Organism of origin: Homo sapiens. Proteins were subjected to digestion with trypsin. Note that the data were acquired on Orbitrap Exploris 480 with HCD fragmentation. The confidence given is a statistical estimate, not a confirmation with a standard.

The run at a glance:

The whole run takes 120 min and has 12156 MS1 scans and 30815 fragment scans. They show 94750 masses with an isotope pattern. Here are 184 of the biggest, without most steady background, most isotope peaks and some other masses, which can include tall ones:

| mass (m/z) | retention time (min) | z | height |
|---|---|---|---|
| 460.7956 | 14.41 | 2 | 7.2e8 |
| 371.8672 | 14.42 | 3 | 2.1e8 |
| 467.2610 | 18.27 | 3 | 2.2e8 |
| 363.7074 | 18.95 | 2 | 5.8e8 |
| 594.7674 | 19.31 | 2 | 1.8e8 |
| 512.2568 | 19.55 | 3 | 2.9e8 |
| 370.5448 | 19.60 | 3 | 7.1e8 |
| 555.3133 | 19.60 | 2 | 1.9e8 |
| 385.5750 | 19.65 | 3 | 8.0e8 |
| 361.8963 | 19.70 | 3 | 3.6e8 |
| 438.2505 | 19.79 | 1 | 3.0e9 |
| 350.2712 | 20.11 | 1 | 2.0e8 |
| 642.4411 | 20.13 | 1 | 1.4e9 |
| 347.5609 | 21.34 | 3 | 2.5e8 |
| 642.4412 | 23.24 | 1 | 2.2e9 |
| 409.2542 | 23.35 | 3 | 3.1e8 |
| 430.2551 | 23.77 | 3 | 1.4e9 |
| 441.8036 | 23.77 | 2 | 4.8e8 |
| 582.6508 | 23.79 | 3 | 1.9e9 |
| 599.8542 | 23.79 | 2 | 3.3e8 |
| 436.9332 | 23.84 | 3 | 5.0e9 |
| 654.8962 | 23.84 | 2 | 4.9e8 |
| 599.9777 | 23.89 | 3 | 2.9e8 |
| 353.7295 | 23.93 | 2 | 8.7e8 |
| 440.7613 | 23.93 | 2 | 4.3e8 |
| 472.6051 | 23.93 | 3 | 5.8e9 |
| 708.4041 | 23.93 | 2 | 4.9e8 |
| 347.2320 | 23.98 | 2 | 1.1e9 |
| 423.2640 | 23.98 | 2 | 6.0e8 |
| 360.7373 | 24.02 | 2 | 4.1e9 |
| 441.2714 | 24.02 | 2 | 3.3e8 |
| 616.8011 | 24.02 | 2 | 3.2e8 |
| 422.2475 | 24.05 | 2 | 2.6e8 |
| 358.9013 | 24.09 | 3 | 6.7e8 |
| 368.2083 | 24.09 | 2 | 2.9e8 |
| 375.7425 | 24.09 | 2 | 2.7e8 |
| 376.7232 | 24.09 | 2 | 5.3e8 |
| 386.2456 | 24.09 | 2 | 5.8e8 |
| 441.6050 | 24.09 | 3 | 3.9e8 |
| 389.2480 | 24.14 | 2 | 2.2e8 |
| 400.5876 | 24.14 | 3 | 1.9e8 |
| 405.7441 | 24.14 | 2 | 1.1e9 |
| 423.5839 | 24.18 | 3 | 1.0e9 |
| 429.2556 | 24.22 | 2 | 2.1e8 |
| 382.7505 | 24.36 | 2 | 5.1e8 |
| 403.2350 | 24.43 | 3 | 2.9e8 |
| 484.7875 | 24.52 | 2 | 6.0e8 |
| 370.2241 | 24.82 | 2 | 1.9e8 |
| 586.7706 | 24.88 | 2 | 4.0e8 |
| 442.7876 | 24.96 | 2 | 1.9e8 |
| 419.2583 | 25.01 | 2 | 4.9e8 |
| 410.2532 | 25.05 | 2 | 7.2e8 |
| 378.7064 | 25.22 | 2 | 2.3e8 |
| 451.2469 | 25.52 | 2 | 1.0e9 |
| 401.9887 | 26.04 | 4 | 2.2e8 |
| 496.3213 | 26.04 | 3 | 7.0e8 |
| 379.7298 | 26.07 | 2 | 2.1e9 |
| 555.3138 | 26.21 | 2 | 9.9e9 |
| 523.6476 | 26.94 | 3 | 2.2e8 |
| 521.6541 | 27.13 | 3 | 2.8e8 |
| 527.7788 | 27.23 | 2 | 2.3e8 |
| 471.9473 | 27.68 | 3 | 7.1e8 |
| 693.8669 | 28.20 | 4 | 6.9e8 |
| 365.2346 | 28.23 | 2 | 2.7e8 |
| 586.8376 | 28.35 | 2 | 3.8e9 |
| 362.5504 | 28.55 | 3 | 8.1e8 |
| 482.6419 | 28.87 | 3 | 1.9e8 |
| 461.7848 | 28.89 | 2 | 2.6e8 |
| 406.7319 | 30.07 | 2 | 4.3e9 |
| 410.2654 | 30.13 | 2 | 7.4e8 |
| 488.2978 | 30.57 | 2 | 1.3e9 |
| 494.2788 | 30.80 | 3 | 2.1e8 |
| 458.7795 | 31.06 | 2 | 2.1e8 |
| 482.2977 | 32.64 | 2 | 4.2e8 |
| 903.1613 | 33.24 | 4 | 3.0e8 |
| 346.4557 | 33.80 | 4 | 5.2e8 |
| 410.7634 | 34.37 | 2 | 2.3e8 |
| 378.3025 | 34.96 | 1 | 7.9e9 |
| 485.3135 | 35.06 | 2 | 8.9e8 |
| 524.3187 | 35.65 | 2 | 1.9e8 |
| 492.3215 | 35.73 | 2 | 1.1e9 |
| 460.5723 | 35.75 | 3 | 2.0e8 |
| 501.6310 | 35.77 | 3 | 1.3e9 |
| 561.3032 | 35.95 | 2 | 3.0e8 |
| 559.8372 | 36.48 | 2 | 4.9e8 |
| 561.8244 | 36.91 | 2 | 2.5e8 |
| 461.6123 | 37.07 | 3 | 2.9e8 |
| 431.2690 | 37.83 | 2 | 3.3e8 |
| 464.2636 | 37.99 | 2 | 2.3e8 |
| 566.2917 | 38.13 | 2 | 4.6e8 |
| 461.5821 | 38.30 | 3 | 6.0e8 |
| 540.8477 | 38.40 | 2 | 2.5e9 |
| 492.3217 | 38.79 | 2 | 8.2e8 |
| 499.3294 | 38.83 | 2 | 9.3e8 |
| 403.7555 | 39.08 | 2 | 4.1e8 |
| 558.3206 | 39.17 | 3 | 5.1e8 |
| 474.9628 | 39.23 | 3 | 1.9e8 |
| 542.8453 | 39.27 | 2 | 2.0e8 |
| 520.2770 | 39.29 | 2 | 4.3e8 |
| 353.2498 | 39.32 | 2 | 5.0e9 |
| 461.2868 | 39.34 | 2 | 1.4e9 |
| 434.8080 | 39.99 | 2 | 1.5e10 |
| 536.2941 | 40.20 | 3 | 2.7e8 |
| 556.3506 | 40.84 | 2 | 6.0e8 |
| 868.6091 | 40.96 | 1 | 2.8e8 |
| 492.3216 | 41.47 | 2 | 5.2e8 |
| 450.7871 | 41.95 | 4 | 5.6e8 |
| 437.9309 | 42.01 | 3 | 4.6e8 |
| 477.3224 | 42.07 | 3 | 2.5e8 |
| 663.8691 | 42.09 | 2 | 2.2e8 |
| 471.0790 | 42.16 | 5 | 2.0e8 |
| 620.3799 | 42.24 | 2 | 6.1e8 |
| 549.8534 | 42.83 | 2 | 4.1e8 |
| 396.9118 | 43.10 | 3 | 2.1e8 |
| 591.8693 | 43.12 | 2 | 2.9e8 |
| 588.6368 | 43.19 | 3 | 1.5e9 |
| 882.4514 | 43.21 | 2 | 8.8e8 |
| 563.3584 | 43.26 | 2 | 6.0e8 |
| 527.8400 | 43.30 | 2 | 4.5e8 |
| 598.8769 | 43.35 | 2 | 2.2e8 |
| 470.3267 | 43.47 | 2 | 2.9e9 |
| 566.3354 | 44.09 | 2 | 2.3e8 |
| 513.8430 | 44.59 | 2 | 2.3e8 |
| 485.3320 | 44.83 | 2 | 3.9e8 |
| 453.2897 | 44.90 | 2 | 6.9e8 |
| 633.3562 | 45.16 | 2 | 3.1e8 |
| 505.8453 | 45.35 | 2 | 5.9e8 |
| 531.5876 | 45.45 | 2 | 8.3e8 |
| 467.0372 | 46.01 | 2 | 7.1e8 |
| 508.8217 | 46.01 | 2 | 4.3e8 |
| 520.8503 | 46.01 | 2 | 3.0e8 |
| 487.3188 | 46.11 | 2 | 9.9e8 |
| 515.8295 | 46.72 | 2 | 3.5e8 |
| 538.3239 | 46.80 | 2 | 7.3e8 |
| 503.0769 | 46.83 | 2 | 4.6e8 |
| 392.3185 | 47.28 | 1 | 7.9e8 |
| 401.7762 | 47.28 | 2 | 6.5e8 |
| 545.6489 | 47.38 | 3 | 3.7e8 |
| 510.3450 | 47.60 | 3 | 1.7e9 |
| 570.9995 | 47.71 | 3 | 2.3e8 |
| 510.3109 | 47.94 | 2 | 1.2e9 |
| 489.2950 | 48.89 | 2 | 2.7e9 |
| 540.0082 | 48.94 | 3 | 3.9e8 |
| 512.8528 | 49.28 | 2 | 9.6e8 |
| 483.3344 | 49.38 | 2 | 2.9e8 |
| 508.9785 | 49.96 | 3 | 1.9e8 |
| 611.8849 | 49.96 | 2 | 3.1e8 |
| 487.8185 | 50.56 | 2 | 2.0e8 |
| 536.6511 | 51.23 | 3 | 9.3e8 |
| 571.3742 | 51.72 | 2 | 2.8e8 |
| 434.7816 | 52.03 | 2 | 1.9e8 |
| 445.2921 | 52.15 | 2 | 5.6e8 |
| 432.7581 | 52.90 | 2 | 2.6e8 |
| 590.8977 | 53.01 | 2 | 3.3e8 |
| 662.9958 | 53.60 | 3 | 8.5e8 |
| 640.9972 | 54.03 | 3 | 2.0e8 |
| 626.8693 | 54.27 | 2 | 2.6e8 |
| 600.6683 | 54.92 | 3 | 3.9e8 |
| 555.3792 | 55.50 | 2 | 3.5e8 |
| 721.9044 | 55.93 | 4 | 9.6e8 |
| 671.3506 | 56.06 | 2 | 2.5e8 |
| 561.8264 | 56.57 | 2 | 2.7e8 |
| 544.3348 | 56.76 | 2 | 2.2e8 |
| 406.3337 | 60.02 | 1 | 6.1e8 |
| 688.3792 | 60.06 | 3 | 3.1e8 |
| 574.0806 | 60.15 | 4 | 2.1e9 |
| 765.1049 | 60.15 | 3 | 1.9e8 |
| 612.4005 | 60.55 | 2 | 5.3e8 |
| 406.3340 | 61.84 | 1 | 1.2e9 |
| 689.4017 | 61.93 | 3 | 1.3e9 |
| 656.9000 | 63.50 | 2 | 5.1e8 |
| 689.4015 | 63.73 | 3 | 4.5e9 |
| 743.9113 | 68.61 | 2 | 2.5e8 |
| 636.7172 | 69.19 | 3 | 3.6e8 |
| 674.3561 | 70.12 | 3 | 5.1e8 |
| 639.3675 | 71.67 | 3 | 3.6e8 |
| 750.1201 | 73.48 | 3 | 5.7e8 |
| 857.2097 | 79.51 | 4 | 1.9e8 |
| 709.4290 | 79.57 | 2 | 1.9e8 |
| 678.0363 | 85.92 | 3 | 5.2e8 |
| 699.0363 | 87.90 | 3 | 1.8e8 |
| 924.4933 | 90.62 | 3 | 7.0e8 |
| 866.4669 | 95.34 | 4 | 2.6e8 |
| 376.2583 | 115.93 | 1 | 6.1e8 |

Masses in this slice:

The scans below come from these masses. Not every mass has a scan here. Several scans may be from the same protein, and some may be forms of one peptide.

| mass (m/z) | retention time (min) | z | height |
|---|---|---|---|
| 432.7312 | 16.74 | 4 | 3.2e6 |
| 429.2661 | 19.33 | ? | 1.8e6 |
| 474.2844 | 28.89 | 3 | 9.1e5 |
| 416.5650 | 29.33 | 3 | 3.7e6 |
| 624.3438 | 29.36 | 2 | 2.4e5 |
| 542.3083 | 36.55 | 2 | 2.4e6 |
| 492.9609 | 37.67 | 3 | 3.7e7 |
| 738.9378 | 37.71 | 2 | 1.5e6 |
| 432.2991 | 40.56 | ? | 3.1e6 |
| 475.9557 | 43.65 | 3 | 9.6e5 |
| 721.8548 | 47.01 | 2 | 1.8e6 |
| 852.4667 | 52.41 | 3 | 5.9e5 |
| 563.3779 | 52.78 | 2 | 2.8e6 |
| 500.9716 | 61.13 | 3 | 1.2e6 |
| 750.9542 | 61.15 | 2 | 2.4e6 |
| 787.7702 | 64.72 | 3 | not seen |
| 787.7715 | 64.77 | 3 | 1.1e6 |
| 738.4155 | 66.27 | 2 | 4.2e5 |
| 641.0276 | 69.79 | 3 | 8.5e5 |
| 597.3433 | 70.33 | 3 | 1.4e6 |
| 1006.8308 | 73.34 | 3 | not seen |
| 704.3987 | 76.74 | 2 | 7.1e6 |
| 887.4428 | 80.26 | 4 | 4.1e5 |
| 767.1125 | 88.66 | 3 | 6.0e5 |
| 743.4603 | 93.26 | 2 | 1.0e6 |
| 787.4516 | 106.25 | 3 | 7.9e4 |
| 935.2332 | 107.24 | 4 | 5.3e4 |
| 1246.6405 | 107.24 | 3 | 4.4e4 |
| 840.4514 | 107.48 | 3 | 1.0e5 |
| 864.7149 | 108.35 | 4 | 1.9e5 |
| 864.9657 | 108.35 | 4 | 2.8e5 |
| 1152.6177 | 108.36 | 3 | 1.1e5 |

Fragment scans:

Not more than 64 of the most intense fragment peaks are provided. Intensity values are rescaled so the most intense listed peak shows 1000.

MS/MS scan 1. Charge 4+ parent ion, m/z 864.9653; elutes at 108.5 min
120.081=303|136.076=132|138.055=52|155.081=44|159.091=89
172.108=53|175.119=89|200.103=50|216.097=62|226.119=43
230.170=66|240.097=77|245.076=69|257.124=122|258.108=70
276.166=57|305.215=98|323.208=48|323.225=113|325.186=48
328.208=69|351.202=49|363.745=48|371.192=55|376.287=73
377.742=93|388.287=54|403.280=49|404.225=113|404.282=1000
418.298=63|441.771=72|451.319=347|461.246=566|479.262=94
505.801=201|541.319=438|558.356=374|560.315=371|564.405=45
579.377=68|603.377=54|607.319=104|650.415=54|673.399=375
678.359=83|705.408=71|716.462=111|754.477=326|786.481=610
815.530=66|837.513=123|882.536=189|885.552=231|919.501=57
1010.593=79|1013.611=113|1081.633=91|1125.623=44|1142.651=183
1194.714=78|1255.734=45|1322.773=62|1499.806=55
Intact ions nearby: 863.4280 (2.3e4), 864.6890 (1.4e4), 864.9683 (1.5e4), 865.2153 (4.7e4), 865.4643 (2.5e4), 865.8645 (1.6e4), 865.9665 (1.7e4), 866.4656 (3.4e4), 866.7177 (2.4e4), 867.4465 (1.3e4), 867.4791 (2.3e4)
Fragment ions: {"175.119": "y1", "276.166": "y2", "404.225": "y4", "461.246": "y5", "560.315": "y6", "673.399": "y7", "786.481": "y8", "885.552": "y9", "1013.611": "y10", "1142.651": "y11", "1255.734": "y12", "1499.806": "y14", "404.282": "b1", "558.356": "b3", "754.477": "b5", "882.536": "b6", "1010.593": "b7", "1081.633": "b8", "1194.714": "b9", "1322.773": "b10", "1125.623": "y11-NH3", "376.287": "a1", "155.081": "int(PG)", "172.108": "int(QA-CO)", "200.103": "int(QA)", "216.097": "int(QS)", "240.097": "int(EQ-H2O)", "245.076": "int(DE)", "257.124": "int(QQ)", "258.108": "int(EQ)", "325.186": "int(PVQ)", "351.202": "int(PGPV)", "371.192": "int(IEQ)", "479.262": "int(PGPVQ)", "607.319": "int(PGPVQQ)", "305.215": "cleaved tag"}
Best match: [+304.2071]-VPGPVQQALQSAEM[+15.9949]SLDEIEQVILVGGATR selected as M+1
Assignment confidence: 0.99
From: Hypoxia up-regulated protein 1 (HYOU1, Q9Y4L1)

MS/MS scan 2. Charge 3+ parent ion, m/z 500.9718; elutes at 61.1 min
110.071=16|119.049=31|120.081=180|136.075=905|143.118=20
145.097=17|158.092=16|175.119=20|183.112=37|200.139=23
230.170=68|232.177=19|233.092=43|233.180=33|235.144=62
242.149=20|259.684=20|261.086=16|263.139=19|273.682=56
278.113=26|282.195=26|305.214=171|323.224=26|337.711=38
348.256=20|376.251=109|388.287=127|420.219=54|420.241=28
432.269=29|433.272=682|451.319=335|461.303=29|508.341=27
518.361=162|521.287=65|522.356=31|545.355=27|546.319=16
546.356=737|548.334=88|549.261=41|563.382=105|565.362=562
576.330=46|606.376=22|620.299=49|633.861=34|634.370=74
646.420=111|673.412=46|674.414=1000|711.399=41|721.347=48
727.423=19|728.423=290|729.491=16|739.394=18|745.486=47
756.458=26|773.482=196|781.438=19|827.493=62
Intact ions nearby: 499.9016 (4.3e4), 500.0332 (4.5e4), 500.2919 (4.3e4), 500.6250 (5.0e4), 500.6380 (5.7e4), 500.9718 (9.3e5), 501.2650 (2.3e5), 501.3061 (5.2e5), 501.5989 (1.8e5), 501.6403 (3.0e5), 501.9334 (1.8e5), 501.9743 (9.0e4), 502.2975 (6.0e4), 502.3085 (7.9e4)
Fragment ions: {"451.319": "y1", "565.362": "y2", "728.423": "y3", "827.493": "y4", "376.251": "b1", "433.272": "b2", "546.356": "b3", "674.414": "b4", "773.482": "b5", "548.334": "y2-NH3", "711.399": "y3-NH3", "756.458": "b5-NH3", "348.256": "a1", "518.361": "a3", "646.420": "a4", "745.486": "a5", "235.144": "int(VY-CO)", "242.149": "int(LQ)", "263.139": "int(VY)", "278.113": "int(YN)", "136.075": "immonium Y", "305.214": "cleaved tag"}
Best match: [+304.2071]-AGLQVYNK[+304.2071]
Assignment confidence: 0.99
From: CD59 glycoprotein (CD59, P13987)

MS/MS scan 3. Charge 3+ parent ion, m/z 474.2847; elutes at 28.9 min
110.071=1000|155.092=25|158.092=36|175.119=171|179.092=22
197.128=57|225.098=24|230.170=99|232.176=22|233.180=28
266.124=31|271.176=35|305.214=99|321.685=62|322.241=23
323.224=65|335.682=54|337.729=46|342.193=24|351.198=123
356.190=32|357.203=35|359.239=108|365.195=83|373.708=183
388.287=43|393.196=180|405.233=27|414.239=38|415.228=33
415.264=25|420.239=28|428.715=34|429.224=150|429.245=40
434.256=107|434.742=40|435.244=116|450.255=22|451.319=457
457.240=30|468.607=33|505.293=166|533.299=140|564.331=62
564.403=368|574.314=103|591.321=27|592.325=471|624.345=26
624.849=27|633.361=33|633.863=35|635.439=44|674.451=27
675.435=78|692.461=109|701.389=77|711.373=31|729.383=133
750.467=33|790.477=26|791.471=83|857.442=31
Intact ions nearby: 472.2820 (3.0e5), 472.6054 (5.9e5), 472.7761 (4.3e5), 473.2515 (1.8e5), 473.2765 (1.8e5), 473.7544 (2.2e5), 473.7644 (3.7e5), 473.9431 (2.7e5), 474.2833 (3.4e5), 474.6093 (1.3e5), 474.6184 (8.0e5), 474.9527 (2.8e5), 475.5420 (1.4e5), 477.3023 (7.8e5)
Fragment ions: {"451.319": "y1", "564.403": "y2", "692.461": "y3", "415.264": "y4^2", "434.256": "b1", "505.293": "b2", "592.325": "b3", "729.383": "b4", "365.195": "b4^2", "857.442": "b5", "429.224": "b5^2", "674.451": "y3-H2O", "675.435": "y3-NH3", "574.314": "b3-H2O", "711.373": "b4-H2O", "356.190": "b4-H2O^2", "564.331": "a3", "701.389": "a4", "468.607": "p-NH3^3", "225.098": "int(SH)", "266.124": "int(HQ)", "110.071": "immonium H", "305.214": "cleaved tag"}
Best match: [+304.2071]-EASHQLK[+304.2071]
Assignment confidence: 0.99
From: Early endosome antigen 1 (EEA1, Q15075)

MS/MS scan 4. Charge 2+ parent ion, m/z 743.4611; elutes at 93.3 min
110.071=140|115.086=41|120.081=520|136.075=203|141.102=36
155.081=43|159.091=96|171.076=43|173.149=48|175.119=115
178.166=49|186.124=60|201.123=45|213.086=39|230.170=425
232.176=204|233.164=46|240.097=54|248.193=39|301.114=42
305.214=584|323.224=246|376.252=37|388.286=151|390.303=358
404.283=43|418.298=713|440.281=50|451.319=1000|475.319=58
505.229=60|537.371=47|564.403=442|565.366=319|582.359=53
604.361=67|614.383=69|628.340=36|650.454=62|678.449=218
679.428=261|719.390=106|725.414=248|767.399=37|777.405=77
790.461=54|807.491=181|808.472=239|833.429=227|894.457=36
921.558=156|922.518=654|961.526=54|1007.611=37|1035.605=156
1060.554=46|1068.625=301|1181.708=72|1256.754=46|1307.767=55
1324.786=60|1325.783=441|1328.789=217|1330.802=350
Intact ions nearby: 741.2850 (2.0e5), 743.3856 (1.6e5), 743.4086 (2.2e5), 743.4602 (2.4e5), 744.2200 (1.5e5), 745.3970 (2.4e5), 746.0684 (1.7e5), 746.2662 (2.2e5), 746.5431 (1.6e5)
Fragment ions: {"451.319": "y1", "564.403": "y2", "679.428": "y3", "808.472": "y4", "921.558": "y5", "1068.625": "y6", "418.298": "b1", "565.366": "b2", "678.449": "b3", "807.491": "b4", "922.518": "b5", "1035.605": "b6", "790.461": "b4-NH3", "390.303": "a1", "537.371": "a2", "650.454": "a3", "1007.611": "a6", "505.229": "int(FLQ[+0.9840]D)", "120.081": "immonium F", "305.214": "cleaved tag"}
Best match: [+304.2071]-IFLQ[+0.9840]DIK[+304.2071]
Assignment confidence: 0.99
From: Ferritin heavy chain (FTH1, P02794)

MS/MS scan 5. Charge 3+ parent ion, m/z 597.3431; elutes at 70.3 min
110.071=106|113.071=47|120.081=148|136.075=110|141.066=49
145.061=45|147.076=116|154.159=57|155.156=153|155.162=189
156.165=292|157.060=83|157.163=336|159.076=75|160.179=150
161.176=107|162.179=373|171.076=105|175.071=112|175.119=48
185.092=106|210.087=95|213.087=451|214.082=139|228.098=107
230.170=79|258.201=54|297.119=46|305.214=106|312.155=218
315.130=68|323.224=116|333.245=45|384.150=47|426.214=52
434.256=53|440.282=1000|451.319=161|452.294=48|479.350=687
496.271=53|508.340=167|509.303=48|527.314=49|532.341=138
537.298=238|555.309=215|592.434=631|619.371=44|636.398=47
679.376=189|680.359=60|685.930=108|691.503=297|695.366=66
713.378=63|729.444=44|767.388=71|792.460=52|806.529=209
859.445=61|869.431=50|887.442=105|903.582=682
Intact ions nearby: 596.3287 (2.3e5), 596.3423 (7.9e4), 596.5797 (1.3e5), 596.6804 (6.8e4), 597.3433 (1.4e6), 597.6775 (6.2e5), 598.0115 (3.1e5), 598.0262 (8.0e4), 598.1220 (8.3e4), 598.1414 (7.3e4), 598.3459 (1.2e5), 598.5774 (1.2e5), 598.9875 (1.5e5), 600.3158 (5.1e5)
Fragment ions: {"451.319": "y1", "508.340": "y2", "636.398": "y3", "532.341": "b3", "679.376": "b4", "792.460": "b5", "619.371": "y3-NH3", "120.081": "immonium F", "305.214": "cleaved tag"}
Best match: [+304.2071]-VAGM[+15.9949]LQSFQGK[+304.2071]
Assignment confidence: 0.90
From: NADH-ubiquinone oxidoreductase 75 kDa subunit, mitochondrial (NDUFS1, P28331)

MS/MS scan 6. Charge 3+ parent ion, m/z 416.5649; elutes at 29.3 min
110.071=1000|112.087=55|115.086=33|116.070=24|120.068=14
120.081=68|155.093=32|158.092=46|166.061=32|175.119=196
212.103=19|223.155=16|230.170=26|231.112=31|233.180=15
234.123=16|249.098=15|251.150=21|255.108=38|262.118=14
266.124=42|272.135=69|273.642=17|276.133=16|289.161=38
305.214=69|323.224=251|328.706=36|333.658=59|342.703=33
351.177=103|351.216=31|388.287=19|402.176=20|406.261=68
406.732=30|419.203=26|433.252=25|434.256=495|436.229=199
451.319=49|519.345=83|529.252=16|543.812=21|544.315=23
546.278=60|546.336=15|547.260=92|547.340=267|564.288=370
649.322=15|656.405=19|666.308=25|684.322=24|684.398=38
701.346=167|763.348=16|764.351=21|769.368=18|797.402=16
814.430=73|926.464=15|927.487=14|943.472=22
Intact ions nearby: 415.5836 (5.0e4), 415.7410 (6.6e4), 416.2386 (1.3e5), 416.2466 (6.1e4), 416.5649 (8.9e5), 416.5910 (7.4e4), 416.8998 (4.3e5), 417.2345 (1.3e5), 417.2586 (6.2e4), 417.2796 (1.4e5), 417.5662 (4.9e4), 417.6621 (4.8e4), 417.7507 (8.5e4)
Fragment ions: {"175.119": "y1", "289.161": "y2", "436.229": "y3", "564.288": "y4", "701.346": "y5", "351.177": "y5^2", "814.430": "y6", "434.256": "b1", "547.340": "b2", "684.398": "b3", "342.703": "b3^2", "406.732": "b4^2", "158.092": "y1-NH3", "272.135": "y2-NH3", "419.203": "y3-NH3", "546.278": "y4-H2O", "547.260": "y4-NH3", "684.322": "y5-NH3", "797.402": "y6-NH3", "406.261": "a1", "519.345": "a2", "656.405": "a3", "223.155": "int(IH-CO)", "234.123": "int(FN-CO)", "251.150": "int(IH)", "262.118": "int(FN)", "266.124": "int(HQ)", "276.133": "int(QF)", "110.071": "immonium H", "112.087": "immonium R-NH3", "120.081": "immonium F", "305.214": "cleaved tag"}
Best match: [+304.2071]-EIHQFNR
Assignment confidence: 0.99
From: Spectrin beta chain, non-erythrocytic 1 (SPTBN1, Q01082)

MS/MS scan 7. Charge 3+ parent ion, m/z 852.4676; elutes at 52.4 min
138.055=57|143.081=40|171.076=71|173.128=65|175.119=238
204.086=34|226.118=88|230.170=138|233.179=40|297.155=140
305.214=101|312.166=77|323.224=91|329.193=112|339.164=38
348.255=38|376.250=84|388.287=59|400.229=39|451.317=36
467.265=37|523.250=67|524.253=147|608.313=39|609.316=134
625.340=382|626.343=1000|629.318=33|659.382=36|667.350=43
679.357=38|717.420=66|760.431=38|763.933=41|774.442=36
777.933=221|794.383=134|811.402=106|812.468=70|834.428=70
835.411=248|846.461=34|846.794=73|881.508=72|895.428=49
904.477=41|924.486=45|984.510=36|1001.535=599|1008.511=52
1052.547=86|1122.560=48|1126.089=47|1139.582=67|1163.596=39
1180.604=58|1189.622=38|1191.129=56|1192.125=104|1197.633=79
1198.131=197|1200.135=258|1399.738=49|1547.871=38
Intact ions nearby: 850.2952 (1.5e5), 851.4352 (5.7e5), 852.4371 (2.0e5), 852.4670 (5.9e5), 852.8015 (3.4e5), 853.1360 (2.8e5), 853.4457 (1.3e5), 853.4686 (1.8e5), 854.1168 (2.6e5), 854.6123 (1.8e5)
Fragment ions: {"175.119": "y1", "659.382": "y7", "760.431": "y8", "904.477": "y10", "1001.535": "y11", "717.420": "y12^2", "1547.871": "y13", "774.442": "y13^2", "881.508": "y15^2", "376.250": "b1", "679.357": "b4", "794.383": "b5", "895.428": "b6", "1008.511": "b7", "1122.560": "b8", "777.933": "b9^2", "1191.129": "b19^2", "984.510": "y11-NH3", "348.255": "a1", "846.461": "p-H2O^3", "846.794": "p-NH3^3", "305.214": "cleaved tag"}
Best match: [+304.2071]-ASSEDTLNK[+304.2071]PGSTAASGVVR
Assignment confidence: 0.99
From: Cytospin-B (SPECC1, Q5M775)

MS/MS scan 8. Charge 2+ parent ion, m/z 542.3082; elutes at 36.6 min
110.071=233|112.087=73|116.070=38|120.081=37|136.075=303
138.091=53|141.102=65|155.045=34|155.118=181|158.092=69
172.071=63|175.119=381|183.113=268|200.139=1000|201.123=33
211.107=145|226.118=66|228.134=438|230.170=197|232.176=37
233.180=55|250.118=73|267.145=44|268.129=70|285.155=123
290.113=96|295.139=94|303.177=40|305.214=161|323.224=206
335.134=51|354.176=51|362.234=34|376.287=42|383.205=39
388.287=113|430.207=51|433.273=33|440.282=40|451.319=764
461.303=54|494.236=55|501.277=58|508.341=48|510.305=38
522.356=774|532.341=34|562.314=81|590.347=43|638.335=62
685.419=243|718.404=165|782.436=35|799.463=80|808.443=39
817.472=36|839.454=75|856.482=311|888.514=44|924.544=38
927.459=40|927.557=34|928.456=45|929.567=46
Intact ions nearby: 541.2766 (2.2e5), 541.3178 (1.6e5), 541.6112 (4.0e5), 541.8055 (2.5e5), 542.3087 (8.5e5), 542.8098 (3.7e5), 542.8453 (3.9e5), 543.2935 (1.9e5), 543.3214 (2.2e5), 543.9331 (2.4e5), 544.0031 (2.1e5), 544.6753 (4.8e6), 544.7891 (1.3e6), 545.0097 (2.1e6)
Fragment ions: {"451.319": "y1", "522.356": "y2", "685.419": "y3", "799.463": "y4", "856.482": "y5", "228.134": "b2", "285.155": "b3", "782.436": "y4-NH3", "839.454": "y5-NH3", "211.107": "b2-NH3", "267.145": "b3-H2O", "268.129": "b3-NH3", "200.139": "a2", "172.071": "int(GN)", "335.134": "int(GNY)", "136.075": "immonium Y", "305.214": "cleaved tag"}
Best match: NLGNYAK[+304.2071]
Assignment confidence: 0.98
From: Leucine-rich repeat-containing protein 17 (LRRC17, Q8N6Y2)

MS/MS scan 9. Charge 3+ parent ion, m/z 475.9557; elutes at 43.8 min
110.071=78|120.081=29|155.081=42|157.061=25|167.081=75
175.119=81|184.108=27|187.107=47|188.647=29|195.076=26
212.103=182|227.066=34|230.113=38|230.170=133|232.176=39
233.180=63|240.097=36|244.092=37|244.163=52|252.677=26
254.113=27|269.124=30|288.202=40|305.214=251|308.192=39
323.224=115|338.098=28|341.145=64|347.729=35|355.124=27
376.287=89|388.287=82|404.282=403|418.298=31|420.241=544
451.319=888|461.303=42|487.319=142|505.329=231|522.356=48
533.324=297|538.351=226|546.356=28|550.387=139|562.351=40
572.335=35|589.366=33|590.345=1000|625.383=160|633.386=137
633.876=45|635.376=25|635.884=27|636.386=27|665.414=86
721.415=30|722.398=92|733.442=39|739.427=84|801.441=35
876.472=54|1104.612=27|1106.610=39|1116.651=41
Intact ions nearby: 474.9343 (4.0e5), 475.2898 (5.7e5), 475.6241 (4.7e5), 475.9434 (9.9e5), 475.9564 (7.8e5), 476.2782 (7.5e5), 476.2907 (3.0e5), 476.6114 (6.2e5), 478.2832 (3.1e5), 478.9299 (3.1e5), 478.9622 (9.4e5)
Fragment ions: {"451.319": "y1", "550.387": "y2", "665.414": "y3", "404.282": "b1", "505.329": "b2", "633.386": "b3", "876.472": "b5", "487.319": "b2-H2O", "376.287": "a1", "305.214": "cleaved tag"}
Best match: [+304.2071]-VTQQDVK[+304.2071]
Assignment confidence: 0.99
From: Radixin (RDX, P35241)

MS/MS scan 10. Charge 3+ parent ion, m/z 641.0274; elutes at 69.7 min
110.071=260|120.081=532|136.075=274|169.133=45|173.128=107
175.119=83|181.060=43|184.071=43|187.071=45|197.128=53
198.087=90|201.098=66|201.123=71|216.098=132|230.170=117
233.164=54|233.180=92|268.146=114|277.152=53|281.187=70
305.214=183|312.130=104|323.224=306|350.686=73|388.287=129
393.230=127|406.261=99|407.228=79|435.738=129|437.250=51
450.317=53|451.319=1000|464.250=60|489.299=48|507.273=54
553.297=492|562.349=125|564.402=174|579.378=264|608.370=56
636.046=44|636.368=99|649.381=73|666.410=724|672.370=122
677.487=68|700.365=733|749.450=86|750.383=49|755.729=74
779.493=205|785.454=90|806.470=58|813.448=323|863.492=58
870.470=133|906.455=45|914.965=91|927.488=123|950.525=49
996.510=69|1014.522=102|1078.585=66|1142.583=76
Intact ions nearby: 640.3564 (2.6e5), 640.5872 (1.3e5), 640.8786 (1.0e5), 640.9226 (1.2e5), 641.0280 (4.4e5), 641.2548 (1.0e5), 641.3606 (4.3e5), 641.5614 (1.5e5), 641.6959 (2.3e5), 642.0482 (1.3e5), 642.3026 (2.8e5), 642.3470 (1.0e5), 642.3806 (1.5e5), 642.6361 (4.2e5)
Fragment ions: {"451.319": "y1", "579.378": "y2", "666.410": "y3", "779.493": "y4", "406.261": "b1", "553.297": "b2", "700.365": "b3", "813.448": "b4", "870.470": "b5", "927.488": "b6", "1014.522": "b7", "1142.583": "b8", "562.349": "y2-NH3", "649.381": "y3-NH3", "489.299": "b2-CH4SO", "636.368": "b3-CH4SO", "749.450": "b4-CH4SO", "806.470": "b5-CH4SO", "863.492": "b6-CH4SO", "950.525": "b7-CH4SO", "996.510": "b7-H2O", "1078.585": "b8-CH4SO", "672.370": "a3", "785.454": "a4", "173.128": "int(LS-CO)", "198.087": "int(SQ-H2O)", "201.123": "int(LS)", "216.098": "int(SQ)", "120.081": "immonium F", "305.214": "cleaved tag"}
Best match: [+304.2071]-TM[+15.9949]FIGGSQLSQK[+304.2071]
Assignment confidence: 0.99
From: Phosphatidylinositol-glycan-specific phospholipase D (GPLD1, P80108)

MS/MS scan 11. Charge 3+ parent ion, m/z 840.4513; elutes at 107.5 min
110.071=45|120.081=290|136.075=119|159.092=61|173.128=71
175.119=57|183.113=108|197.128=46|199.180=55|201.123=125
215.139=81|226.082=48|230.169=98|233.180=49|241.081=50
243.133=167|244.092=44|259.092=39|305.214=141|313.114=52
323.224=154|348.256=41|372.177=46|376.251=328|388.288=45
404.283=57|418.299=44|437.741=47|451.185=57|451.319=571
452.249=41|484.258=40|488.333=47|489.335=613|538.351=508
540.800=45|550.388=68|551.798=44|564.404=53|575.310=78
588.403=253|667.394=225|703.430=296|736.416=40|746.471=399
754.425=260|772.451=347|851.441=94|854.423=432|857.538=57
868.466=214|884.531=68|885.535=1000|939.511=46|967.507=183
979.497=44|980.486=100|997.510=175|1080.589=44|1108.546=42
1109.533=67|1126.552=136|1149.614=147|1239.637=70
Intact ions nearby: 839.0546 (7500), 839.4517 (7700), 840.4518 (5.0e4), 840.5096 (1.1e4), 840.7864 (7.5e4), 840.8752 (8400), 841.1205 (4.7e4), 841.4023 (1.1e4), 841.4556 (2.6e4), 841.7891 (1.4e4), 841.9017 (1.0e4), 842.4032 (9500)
Fragment ions: {"451.319": "y1", "538.351": "y2", "667.394": "y3", "754.425": "y4", "868.466": "y5", "997.510": "y6", "1126.552": "y7", "1239.637": "y8", "376.251": "b1", "489.335": "b2", "588.403": "b3", "703.430": "b4", "854.423": "b5", "967.507": "b6", "1080.589": "b7", "736.416": "y4-H2O", "851.441": "y5-NH3", "979.497": "y6-H2O", "980.486": "y6-NH3", "1108.546": "y7-H2O", "1109.533": "y7-NH3", "1149.614": "b8-H2O", "348.256": "a1", "939.511": "a6", "173.128": "int(IS-CO)", "183.113": "int(IS-H2O)", "201.123": "int(IS)", "215.139": "int(IE-CO)", "226.082": "int(EN-H2O)", "241.081": "int(EE-H2O)", "243.133": "int(IE)", "244.092": "int(EN)", "259.092": "int(EE)", "372.177": "int(IEE)", "305.214": "cleaved tag"}
Best match: [+304.2071]-AIVDC[+47.9847]IISIIEENSESK[+304.2071]
Assignment confidence: 0.90
From: Coatomer subunit gamma-1 (COPG1, Q9Y678)

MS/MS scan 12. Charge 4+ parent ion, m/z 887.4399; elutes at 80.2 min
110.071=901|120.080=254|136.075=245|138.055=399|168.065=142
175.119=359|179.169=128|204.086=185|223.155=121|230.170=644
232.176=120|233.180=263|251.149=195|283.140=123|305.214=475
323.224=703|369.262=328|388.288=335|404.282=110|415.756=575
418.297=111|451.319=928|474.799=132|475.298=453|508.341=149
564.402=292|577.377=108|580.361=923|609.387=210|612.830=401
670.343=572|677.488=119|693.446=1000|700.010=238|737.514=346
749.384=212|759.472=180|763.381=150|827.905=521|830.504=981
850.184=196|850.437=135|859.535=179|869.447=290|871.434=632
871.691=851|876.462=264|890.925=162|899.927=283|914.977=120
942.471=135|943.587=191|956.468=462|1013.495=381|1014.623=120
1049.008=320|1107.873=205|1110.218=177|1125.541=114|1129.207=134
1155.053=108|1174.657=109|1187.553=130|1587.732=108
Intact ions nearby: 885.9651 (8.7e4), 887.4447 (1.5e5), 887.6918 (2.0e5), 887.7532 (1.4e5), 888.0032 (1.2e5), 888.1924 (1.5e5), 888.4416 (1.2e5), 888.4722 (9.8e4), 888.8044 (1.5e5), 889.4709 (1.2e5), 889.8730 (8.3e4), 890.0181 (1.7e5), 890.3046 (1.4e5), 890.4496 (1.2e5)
Fragment ions: {"451.319": "y1", "580.361": "y2", "693.446": "y3", "830.504": "y4", "415.756": "y4^2", "943.587": "y5", "1014.623": "y6", "1174.657": "y7", "737.514": "b1", "369.262": "b1^2", "475.298": "b3^2", "612.830": "b5^2", "670.343": "b6^2", "763.381": "b7^2", "827.905": "b8^2", "899.927": "b10^2", "956.468": "b11^2", "1013.495": "b12^2", "1049.008": "b13^2", "890.925": "b10-H2O^2", "223.155": "int(LH-CO)", "251.149": "int(LH)", "110.071": "immonium H", "305.214": "cleaved tag"}
Best match: [+304.2071]-K[+304.2071]PDC[+57.0215]DDWESGLNAM[+15.9949]EC[+57.0215]ALHLEK[+304.2071]
Assignment confidence: 0.99
From: Ferritin heavy chain (FTH1, P02794)

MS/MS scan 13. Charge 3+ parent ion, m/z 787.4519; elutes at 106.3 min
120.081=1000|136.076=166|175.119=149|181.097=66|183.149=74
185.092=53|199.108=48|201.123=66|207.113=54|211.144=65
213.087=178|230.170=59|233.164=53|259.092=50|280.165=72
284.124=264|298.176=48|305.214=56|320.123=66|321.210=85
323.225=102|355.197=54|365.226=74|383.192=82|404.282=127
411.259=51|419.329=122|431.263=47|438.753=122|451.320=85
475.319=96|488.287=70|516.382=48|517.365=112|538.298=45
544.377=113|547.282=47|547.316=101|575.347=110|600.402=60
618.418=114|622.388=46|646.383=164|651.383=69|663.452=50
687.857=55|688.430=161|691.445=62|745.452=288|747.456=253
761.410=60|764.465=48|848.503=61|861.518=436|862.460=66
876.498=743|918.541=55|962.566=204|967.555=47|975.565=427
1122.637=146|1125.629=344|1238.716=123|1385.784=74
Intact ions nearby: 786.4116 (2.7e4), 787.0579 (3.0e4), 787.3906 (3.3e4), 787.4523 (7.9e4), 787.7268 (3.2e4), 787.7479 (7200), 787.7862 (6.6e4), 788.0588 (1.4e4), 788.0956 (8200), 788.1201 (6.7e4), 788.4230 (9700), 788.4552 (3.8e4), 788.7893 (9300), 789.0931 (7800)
Fragment ions: {"175.119": "y1", "538.298": "y4", "651.383": "y5", "764.465": "y6", "861.518": "y7", "431.263": "y7^2", "962.566": "y8", "1125.629": "y9", "1238.716": "y10", "1385.784": "y11", "404.282": "b1", "517.365": "b2", "618.418": "b3", "747.456": "b4", "876.498": "b5", "975.565": "b6", "1122.637": "b7", "600.402": "b3-H2O", "848.503": "a5", "181.097": "int(TP-H2O)", "183.149": "int(PL-CO)", "199.108": "int(TP)", "201.123": "int(LS)", "211.144": "int(PL)", "259.092": "int(EE)", "411.259": "int(PLLS)", "120.081": "immonium F", "136.076": "immonium Y", "305.214": "cleaved tag"}
Best match: [+304.2071]-VLTEEVFIYTPLLSYLR
Assignment confidence: 0.99
From: Leucine-rich repeat-containing protein 17 (LRRC17, Q8N6Y2)

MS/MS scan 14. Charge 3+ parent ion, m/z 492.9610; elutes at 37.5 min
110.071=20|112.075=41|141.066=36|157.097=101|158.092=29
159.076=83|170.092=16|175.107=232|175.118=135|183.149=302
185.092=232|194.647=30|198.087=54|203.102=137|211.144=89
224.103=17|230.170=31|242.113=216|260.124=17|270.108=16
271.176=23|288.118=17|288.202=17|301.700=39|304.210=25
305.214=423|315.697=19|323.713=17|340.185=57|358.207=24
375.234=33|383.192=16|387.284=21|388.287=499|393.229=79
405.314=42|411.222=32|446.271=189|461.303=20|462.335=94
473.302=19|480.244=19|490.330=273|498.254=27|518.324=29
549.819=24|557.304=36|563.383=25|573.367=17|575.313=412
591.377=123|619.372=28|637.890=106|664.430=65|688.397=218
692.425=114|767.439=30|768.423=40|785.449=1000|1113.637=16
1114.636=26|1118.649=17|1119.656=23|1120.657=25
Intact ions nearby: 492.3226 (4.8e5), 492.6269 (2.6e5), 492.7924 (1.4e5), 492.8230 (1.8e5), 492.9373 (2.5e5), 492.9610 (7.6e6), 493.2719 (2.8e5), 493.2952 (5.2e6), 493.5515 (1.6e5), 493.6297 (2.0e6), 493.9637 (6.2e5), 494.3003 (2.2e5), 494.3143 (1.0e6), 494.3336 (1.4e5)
Fragment ions: {"175.118": "y1", "288.202": "y2", "375.234": "y3", "446.271": "y4", "575.313": "y5", "688.397": "y6", "785.449": "y7", "393.229": "y7^2", "637.890": "y9^2", "203.102": "b2", "260.124": "b3", "692.425": "b4", "158.092": "y1-NH3", "271.176": "y2-NH3", "358.207": "y3-NH3", "557.304": "y5-H2O", "767.439": "y7-H2O", "768.423": "y7-NH3", "185.092": "b2-H2O", "242.113": "b3-H2O", "175.107": "a2", "664.430": "a4", "141.066": "int(TG-H2O)", "159.076": "int(TG)", "183.149": "int(PI-CO)", "211.144": "int(PI)", "270.108": "int(EAS-H2O)", "288.118": "int(EAS)", "340.185": "int(PIE)", "411.222": "int(PIEA)", "462.335": "int(GK[+304.2071]-CO)", "490.330": "int(GK[+304.2071])", "498.254": "int(PIEAS)", "573.367": "int(TGK[+304.2071]-H2O)", "591.377": "int(TGK[+304.2071])", "305.214": "cleaved tag"}
Best match: TTGK[+304.2071]PIEASIR
Assignment confidence: 0.99
From: Annexin A6 (ANXA6, P08133)

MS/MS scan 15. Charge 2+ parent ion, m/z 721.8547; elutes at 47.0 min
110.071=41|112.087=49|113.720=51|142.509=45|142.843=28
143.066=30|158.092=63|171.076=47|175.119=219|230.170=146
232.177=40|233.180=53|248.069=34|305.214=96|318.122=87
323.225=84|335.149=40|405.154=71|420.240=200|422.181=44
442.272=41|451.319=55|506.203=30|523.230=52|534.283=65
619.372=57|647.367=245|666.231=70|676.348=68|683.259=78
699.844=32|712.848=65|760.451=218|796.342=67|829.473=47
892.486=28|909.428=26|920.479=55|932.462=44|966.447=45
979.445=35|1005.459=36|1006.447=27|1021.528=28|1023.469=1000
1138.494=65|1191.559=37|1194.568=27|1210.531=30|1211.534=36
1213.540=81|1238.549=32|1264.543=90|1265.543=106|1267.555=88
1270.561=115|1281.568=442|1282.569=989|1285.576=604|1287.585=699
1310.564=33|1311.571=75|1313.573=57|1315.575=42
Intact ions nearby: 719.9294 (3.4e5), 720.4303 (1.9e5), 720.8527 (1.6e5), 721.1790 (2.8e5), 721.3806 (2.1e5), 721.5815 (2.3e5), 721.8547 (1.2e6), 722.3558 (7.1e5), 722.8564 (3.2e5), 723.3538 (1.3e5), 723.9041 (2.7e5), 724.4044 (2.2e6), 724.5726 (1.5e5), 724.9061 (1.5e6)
Fragment ions: {"175.119": "y1", "335.149": "y2", "422.181": "y3", "523.230": "y4", "683.259": "y5", "796.342": "y6", "909.428": "y7", "966.447": "y8", "1023.469": "y9", "420.240": "b1", "534.283": "b3", "647.367": "b4", "760.451": "b5", "920.479": "b6", "1021.528": "b7", "158.092": "y1-NH3", "318.122": "y2-NH3", "405.154": "y3-NH3", "506.203": "y4-NH3", "666.231": "y5-NH3", "1005.459": "y9-H2O", "1006.447": "y9-NH3", "619.372": "a4", "892.486": "a6", "712.848": "p-H2O^2", "112.087": "immonium R-NH3", "305.214": "cleaved tag"}
Best match: [+304.2071]-DGGLIC[+57.0215]TSC[+57.0215]R
Assignment confidence: 0.99
From: Coronin-1A (CORO1A, P31146)

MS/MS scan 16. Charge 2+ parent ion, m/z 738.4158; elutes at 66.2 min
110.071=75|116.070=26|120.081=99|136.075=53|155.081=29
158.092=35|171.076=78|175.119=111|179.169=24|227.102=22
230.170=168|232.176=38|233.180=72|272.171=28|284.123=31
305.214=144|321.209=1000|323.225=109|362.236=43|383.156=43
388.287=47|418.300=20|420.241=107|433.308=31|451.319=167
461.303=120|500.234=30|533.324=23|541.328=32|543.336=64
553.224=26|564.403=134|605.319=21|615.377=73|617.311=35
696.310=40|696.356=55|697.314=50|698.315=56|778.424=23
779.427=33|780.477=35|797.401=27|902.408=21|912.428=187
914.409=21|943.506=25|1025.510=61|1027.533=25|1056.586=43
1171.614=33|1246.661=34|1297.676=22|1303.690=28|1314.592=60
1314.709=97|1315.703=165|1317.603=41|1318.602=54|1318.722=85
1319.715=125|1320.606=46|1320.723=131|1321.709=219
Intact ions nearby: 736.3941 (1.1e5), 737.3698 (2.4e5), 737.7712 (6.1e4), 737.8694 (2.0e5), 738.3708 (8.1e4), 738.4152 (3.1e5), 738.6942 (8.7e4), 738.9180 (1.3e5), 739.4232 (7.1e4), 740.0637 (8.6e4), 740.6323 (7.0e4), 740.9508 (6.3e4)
Fragment ions: {"451.319": "y1", "564.403": "y2", "780.477": "y4", "943.506": "y5", "1056.586": "y6", "420.241": "b1", "533.324": "b2", "696.356": "b3", "797.401": "b4", "912.428": "b5", "1025.510": "b6", "433.308": "y1-H2O", "305.214": "cleaved tag"}
Best match: [+304.2071]-DLM[+31.9898]TDLK[+304.2071]
Assignment confidence: 0.90
From: Annexin A6 (ANXA6, P08133)

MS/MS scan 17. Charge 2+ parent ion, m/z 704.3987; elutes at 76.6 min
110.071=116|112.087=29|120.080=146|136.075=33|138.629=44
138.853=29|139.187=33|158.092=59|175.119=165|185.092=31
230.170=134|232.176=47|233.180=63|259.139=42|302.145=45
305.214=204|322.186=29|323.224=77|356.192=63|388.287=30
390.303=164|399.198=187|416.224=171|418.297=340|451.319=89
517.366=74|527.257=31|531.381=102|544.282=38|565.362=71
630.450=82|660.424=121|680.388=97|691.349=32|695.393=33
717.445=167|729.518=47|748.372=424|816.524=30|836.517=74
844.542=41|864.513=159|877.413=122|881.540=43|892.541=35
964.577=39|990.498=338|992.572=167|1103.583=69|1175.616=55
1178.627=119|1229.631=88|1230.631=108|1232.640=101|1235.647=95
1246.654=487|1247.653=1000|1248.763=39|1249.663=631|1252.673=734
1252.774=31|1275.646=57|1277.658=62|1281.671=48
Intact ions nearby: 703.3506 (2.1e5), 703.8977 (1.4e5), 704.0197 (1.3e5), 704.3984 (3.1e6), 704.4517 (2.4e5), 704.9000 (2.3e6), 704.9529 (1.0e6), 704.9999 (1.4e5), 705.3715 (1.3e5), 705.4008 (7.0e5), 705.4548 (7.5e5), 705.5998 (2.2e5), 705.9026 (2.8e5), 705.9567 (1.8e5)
Fragment ions: {"175.119": "y1", "416.224": "y4", "544.282": "y5", "691.349": "y6", "748.372": "y7", "877.413": "y8", "990.498": "y9", "418.297": "b1", "531.381": "b2", "660.424": "b3", "717.445": "b4", "864.513": "b5", "992.572": "b6", "158.092": "y1-NH3", "302.145": "y3-NH3", "399.198": "y4-NH3", "527.257": "y5-NH3", "390.303": "a1", "836.517": "a5", "964.577": "a6", "695.393": "p-H2O^2", "112.087": "immonium R-NH3", "120.080": "immonium F", "305.214": "cleaved tag"}
Best match: [+304.2071]-ILEGFQPSGR
Assignment confidence: 0.99
From: Phosphatidylinositol-glycan-specific phospholipase D (GPLD1, P80108)

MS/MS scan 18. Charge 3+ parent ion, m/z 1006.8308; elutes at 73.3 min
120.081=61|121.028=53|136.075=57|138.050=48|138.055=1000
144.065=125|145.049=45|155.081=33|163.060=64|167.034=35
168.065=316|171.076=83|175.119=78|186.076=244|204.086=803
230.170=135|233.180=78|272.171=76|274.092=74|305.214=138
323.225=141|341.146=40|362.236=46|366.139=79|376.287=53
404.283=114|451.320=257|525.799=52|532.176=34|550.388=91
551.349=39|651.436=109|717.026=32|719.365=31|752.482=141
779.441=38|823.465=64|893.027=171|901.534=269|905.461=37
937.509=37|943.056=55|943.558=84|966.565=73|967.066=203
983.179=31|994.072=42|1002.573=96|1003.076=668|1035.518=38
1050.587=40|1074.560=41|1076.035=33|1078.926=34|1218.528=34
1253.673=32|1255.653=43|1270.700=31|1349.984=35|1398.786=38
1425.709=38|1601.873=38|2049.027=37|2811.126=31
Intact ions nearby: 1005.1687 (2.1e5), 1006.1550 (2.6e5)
Fragment ions: {"451.320": "y1", "550.388": "y2", "651.436": "y3", "752.482": "y4", "1398.786": "y10", "404.283": "b1", "551.349": "b2", "823.465": "b5", "937.509": "b6", "1050.587": "b7", "376.287": "a1", "138.055": "HexNAc fragment oxonium", "144.065": "HexNAc fragment oxonium", "168.065": "HexNAc-2H2O oxonium", "186.076": "HexNAc-H2O oxonium", "204.086": "HexNAc oxonium", "366.139": "HexHexNAc oxonium", "901.534": "Y0^2", "1003.076": "Y1^2", "120.081": "immonium F", "305.214": "cleaved tag"}
Best match: [+304.2071]-VFGSQN[+1216.4229]LTTVK[+304.2071]
Assignment confidence: 0.90
From: Hypoxia up-regulated protein 1 (HYOU1, Q9Y4L1)

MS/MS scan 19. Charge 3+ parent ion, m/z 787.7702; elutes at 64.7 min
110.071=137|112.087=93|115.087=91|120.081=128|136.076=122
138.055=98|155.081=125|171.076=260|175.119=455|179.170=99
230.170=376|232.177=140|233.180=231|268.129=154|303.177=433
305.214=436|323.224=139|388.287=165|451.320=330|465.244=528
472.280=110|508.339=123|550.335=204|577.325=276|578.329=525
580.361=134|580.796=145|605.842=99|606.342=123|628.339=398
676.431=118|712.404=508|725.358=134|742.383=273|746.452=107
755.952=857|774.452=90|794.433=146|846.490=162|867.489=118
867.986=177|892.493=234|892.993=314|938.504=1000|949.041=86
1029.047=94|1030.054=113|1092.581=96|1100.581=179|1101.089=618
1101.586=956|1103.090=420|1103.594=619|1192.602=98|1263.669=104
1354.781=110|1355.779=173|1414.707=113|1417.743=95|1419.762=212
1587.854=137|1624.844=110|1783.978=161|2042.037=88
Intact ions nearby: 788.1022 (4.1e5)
Fragment ions: {"175.119": "y1", "303.177": "y2", "628.339": "y5", "742.383": "y6", "938.504": "y8", "1587.854": "y11", "794.433": "y11^2", "1783.978": "y13", "892.493": "y13^2", "949.041": "y14^2", "465.244": "b1", "578.329": "b2", "774.452": "b4", "712.404": "b7^2", "867.489": "b10^2", "725.358": "y6-NH3", "550.335": "a2", "746.452": "a4", "112.087": "immonium R-NH3", "305.214": "cleaved tag", "867.986": "b10^2 13C", "892.993": "y13^2 13C"}
Best match: [+304.2071]-C[+57.0215]LPVC[+57.0215]GK[+304.2071]PVNPVEQR
Assignment confidence: 0.99
From: Complement C1r subcomponent (C1R, P00736)

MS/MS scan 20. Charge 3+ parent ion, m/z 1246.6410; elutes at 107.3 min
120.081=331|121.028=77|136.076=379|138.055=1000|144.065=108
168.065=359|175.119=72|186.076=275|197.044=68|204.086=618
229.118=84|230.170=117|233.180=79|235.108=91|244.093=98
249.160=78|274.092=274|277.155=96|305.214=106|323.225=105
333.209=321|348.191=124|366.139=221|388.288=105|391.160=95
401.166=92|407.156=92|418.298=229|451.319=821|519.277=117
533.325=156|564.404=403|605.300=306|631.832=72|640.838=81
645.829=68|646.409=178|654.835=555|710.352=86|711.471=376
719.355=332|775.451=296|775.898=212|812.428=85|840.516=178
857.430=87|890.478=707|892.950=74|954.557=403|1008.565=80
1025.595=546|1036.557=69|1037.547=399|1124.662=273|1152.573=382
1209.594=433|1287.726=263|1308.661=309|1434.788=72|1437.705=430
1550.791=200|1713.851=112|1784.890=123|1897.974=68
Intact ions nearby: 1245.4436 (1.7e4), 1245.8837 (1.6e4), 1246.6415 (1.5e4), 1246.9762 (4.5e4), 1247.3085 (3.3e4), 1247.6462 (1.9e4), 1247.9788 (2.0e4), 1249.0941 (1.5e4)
Fragment ions: {"451.319": "y1", "564.404": "y2", "711.471": "y3", "840.516": "y4", "954.557": "y5", "1025.595": "y6", "1124.662": "y7", "1287.726": "y8", "1434.788": "y9", "418.298": "b1", "533.325": "b2", "646.409": "b3", "775.451": "b4", "890.478": "b5", "1037.547": "b6", "1152.573": "b7", "1209.594": "b8", "1308.661": "b9", "1437.705": "b10", "1550.791": "b11", "1713.851": "b12", "1784.890": "b13", "1897.974": "b14", "1008.565": "y6-NH3", "229.118": "int(DL)", "235.108": "int(YA)", "244.093": "int(DQ)", "249.160": "int(LY-CO)", "277.155": "int(LY)", "348.191": "int(LYA)", "391.160": "int(DQF)", "401.166": "int(N[+0.9840]GVE)", "407.156": "int(YDQ)", "120.081": "immonium F", "136.076": "immonium Y", "305.214": "cleaved tag"}
Best match: [+304.2071]-IDLEDFN[+0.9840]GVELYALYDQFYVANEFLK[+304.2071]
Assignment confidence: 0.99
From: Fibroleukin (FGL2, Q14314)

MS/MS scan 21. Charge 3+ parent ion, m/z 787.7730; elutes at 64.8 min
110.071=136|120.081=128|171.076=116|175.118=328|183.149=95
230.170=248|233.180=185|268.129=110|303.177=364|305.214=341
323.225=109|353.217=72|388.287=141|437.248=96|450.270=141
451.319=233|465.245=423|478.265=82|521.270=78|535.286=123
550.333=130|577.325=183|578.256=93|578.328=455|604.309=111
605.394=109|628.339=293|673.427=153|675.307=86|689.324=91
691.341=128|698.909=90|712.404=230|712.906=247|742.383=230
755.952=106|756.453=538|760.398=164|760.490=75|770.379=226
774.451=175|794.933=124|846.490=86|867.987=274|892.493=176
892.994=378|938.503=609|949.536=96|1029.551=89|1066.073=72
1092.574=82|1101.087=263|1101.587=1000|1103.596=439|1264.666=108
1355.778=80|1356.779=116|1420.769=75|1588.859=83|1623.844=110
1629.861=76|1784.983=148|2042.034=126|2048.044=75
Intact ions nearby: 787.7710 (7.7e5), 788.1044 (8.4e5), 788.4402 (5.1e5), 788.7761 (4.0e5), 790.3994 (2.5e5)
Same precursor as scan 19 and at about the same time. Recurring here: scan 19's b4, b7^2, y1, y2, y5, y6, y8 and y13^2.
Fragment ions: {"175.118": "y1", "303.177": "y2", "628.339": "y5", "742.383": "y6", "938.503": "y8", "892.493": "y13^2", "465.245": "b1", "578.328": "b2", "774.451": "b4", "712.404": "b7^2", "437.248": "a1", "550.333": "a2", "305.214": "cleaved tag", "712.906": "b7^2 13C"}
Best match: [+304.2071]-C[+57.0215]LPVC[+57.0215]GK[+304.2071]PVNPVEQR
Assignment confidence: 0.99
From: Complement C1r subcomponent (C1R, P00736)

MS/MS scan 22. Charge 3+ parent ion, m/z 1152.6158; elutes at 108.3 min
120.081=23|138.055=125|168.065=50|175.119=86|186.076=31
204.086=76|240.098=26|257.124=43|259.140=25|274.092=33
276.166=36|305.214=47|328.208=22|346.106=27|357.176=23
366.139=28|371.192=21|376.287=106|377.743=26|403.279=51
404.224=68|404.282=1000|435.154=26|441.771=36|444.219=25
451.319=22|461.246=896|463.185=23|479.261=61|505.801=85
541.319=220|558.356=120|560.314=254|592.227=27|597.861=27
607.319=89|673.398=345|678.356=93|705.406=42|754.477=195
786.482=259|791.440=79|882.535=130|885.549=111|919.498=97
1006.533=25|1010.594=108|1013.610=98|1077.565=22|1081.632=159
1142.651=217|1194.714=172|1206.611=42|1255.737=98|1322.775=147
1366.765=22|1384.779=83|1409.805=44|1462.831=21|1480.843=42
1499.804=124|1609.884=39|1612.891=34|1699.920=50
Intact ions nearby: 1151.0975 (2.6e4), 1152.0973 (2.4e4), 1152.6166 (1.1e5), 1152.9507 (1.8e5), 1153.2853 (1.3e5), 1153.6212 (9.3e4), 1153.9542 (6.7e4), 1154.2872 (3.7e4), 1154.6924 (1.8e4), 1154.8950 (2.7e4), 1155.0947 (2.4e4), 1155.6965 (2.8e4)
Fragment ions: {"175.119": "y1", "276.166": "y2", "404.224": "y4", "461.246": "y5", "560.314": "y6", "673.398": "y7", "786.482": "y8", "885.549": "y9", "1013.610": "y10", "1142.651": "y11", "1255.737": "y12", "1384.779": "y13", "1499.804": "y14", "1612.891": "y15", "1699.920": "y16", "404.282": "b1", "558.356": "b3", "754.477": "b5", "882.535": "b6", "1010.594": "b7", "1081.632": "b8", "1194.714": "b9", "1322.775": "b10", "1409.805": "b11", "1480.843": "b12", "1609.884": "b13", "259.140": "y2-NH3", "444.219": "y5-NH3", "1366.765": "y13-H2O", "1462.831": "b12-H2O", "376.287": "a1", "257.124": "int(QQ)", "357.176": "int(EQV)", "371.192": "int(IEQ)", "435.154": "int(SAEM[+15.9949])", "463.185": "int(M[+15.9949]SLD)", "479.261": "int(PGPVQ)", "607.319": "int(PGPVQQ)", "305.214": "cleaved tag"}
Best match: [+304.2071]-VPGPVQQALQSAEM[+15.9949]SLDEIEQVILVGGATR
Assignment confidence: 0.99
From: Hypoxia up-regulated protein 1 (HYOU1, Q9Y4L1)

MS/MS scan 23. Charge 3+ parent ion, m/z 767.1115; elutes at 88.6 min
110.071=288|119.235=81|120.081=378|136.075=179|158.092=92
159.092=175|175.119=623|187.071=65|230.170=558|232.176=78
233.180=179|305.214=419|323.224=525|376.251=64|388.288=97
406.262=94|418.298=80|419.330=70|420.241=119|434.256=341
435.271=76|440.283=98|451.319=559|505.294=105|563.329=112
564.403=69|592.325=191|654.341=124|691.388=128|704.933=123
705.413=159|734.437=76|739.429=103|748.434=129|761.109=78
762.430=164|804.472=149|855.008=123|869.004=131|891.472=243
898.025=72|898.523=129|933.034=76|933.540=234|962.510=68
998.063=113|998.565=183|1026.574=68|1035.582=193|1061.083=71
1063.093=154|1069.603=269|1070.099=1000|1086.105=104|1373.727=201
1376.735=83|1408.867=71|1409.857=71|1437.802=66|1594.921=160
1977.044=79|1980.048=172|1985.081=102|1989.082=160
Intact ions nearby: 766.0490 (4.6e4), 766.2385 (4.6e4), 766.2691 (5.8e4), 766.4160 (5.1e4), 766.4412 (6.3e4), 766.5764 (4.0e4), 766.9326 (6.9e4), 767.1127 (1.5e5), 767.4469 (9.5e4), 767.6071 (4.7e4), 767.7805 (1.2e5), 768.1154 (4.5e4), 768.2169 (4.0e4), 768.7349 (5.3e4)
Fragment ions: no assignments
Best match: no reliable match

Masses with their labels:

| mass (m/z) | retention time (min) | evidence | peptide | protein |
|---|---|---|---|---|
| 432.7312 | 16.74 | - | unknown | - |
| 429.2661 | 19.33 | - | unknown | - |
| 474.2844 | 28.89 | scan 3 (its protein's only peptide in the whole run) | [+304.2071]-EASHQLK[+304.2071] | EEA1 (rests on one peptide) |
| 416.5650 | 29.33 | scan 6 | [+304.2071]-EIHQFNR | SPTBN1 |
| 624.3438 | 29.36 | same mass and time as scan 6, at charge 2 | [+304.2071]-EIHQFNR | SPTBN1 |
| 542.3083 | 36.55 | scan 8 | NLGNYAK[+304.2071] | LRRC17 |
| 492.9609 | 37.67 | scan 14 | TTGK[+304.2071]PIEASIR | ANXA6 |
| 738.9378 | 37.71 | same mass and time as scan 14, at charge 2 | TTGK[+304.2071]PIEASIR | ANXA6 |
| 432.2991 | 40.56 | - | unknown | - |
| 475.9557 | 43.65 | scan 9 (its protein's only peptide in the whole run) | [+304.2071]-VTQQDVK[+304.2071] | RDX (rests on one peptide) |
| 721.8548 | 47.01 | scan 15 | [+304.2071]-DGGLIC[+57.0215]TSC[+57.0215]R | CORO1A |
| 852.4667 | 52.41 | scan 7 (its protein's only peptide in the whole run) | [+304.2071]-ASSEDTLNK[+304.2071]PGSTAASGVVR | SPECC1 (rests on one peptide) |
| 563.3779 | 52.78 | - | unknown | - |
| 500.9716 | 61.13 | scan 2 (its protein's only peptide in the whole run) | [+304.2071]-AGLQVYNK[+304.2071] | CD59 (rests on one peptide) |
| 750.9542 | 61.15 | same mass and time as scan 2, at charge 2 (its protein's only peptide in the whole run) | [+304.2071]-AGLQVYNK[+304.2071] | CD59 (rests on one peptide) |
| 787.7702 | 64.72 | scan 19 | [+304.2071]-C[+57.0215]LPVC[+57.0215]GK[+304.2071]PVNPVEQR | C1R |
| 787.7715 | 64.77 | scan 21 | [+304.2071]-C[+57.0215]LPVC[+57.0215]GK[+304.2071]PVNPVEQR | C1R |
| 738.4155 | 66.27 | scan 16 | [+304.2071]-DLM[+31.9898]TDLK[+304.2071] | ANXA6 |
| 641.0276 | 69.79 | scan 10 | [+304.2071]-TM[+15.9949]FIGGSQLSQK[+304.2071] | GPLD1 |
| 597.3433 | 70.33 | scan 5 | [+304.2071]-VAGM[+15.9949]LQSFQGK[+304.2071] | NDUFS1 |
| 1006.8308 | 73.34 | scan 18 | [+304.2071]-VFGSQN[+1216.4229]LTTVK[+304.2071] | HYOU1 |
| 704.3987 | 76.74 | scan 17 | [+304.2071]-ILEGFQPSGR | GPLD1 |
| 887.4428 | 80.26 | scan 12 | [+304.2071]-K[+304.2071]PDC[+57.0215]DDWESGLNAM[+15.9949]EC[+57.0215]ALHLEK[+304.2071] | FTH1 |
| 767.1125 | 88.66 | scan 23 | unknown | - |
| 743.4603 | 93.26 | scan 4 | [+304.2071]-IFLQ[+0.9840]DIK[+304.2071] | FTH1 |
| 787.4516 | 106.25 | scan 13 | [+304.2071]-VLTEEVFIYTPLLSYLR | LRRC17 |
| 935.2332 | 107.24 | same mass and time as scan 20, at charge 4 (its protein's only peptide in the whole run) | [+304.2071]-IDLEDFN[+0.9840]GVELYALYDQFYVANEFLK[+304.2071] | FGL2 (rests on one peptide) |
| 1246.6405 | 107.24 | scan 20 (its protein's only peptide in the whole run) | [+304.2071]-IDLEDFN[+0.9840]GVELYALYDQFYVANEFLK[+304.2071] | FGL2 (rests on one peptide) |
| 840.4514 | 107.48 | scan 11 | [+304.2071]-AIVDC[+47.9847]IISIIEENSESK[+304.2071] | COPG1 |
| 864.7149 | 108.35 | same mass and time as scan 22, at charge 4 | [+304.2071]-VPGPVQQALQSAEM[+15.9949]SLDEIEQVILVGGATR | HYOU1 |
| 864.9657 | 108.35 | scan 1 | [+304.2071]-VPGPVQQALQSAEM[+15.9949]SLDEIEQVILVGGATR selected as M+1 | HYOU1 |
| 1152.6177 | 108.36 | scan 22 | [+304.2071]-VPGPVQQALQSAEM[+15.9949]SLDEIEQVILVGGATR | HYOU1 |

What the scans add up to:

- Scans 1, 18 and 22: 2 peptides of Hypoxia up-regulated protein 1 (HYOU1, Q9Y4L1). These scans cover residues 359-388 and 510-520 of its 999 residues.
- Scans 4 and 12: 2 peptides of Ferritin heavy chain (FTH1, P02794). These scans cover residues 81-109 of its 183 residues.
- Scans 8 and 13: 2 peptides of Leucine-rich repeat-containing protein 17 (LRRC17, Q8N6Y2). These scans cover residues 143-159 and 185-191 of its 441 residues.
- Scans 10 and 17: 2 peptides of Phosphatidylinositol-glycan-specific phospholipase D (GPLD1, P80108). These scans cover residues 352-363 and 440-449 of its 840 residues.
- Scans 14 and 16: 2 peptides of Annexin A6 (ANXA6, P08133). These scans cover residues 221-231 and 412-418 of its 673 residues.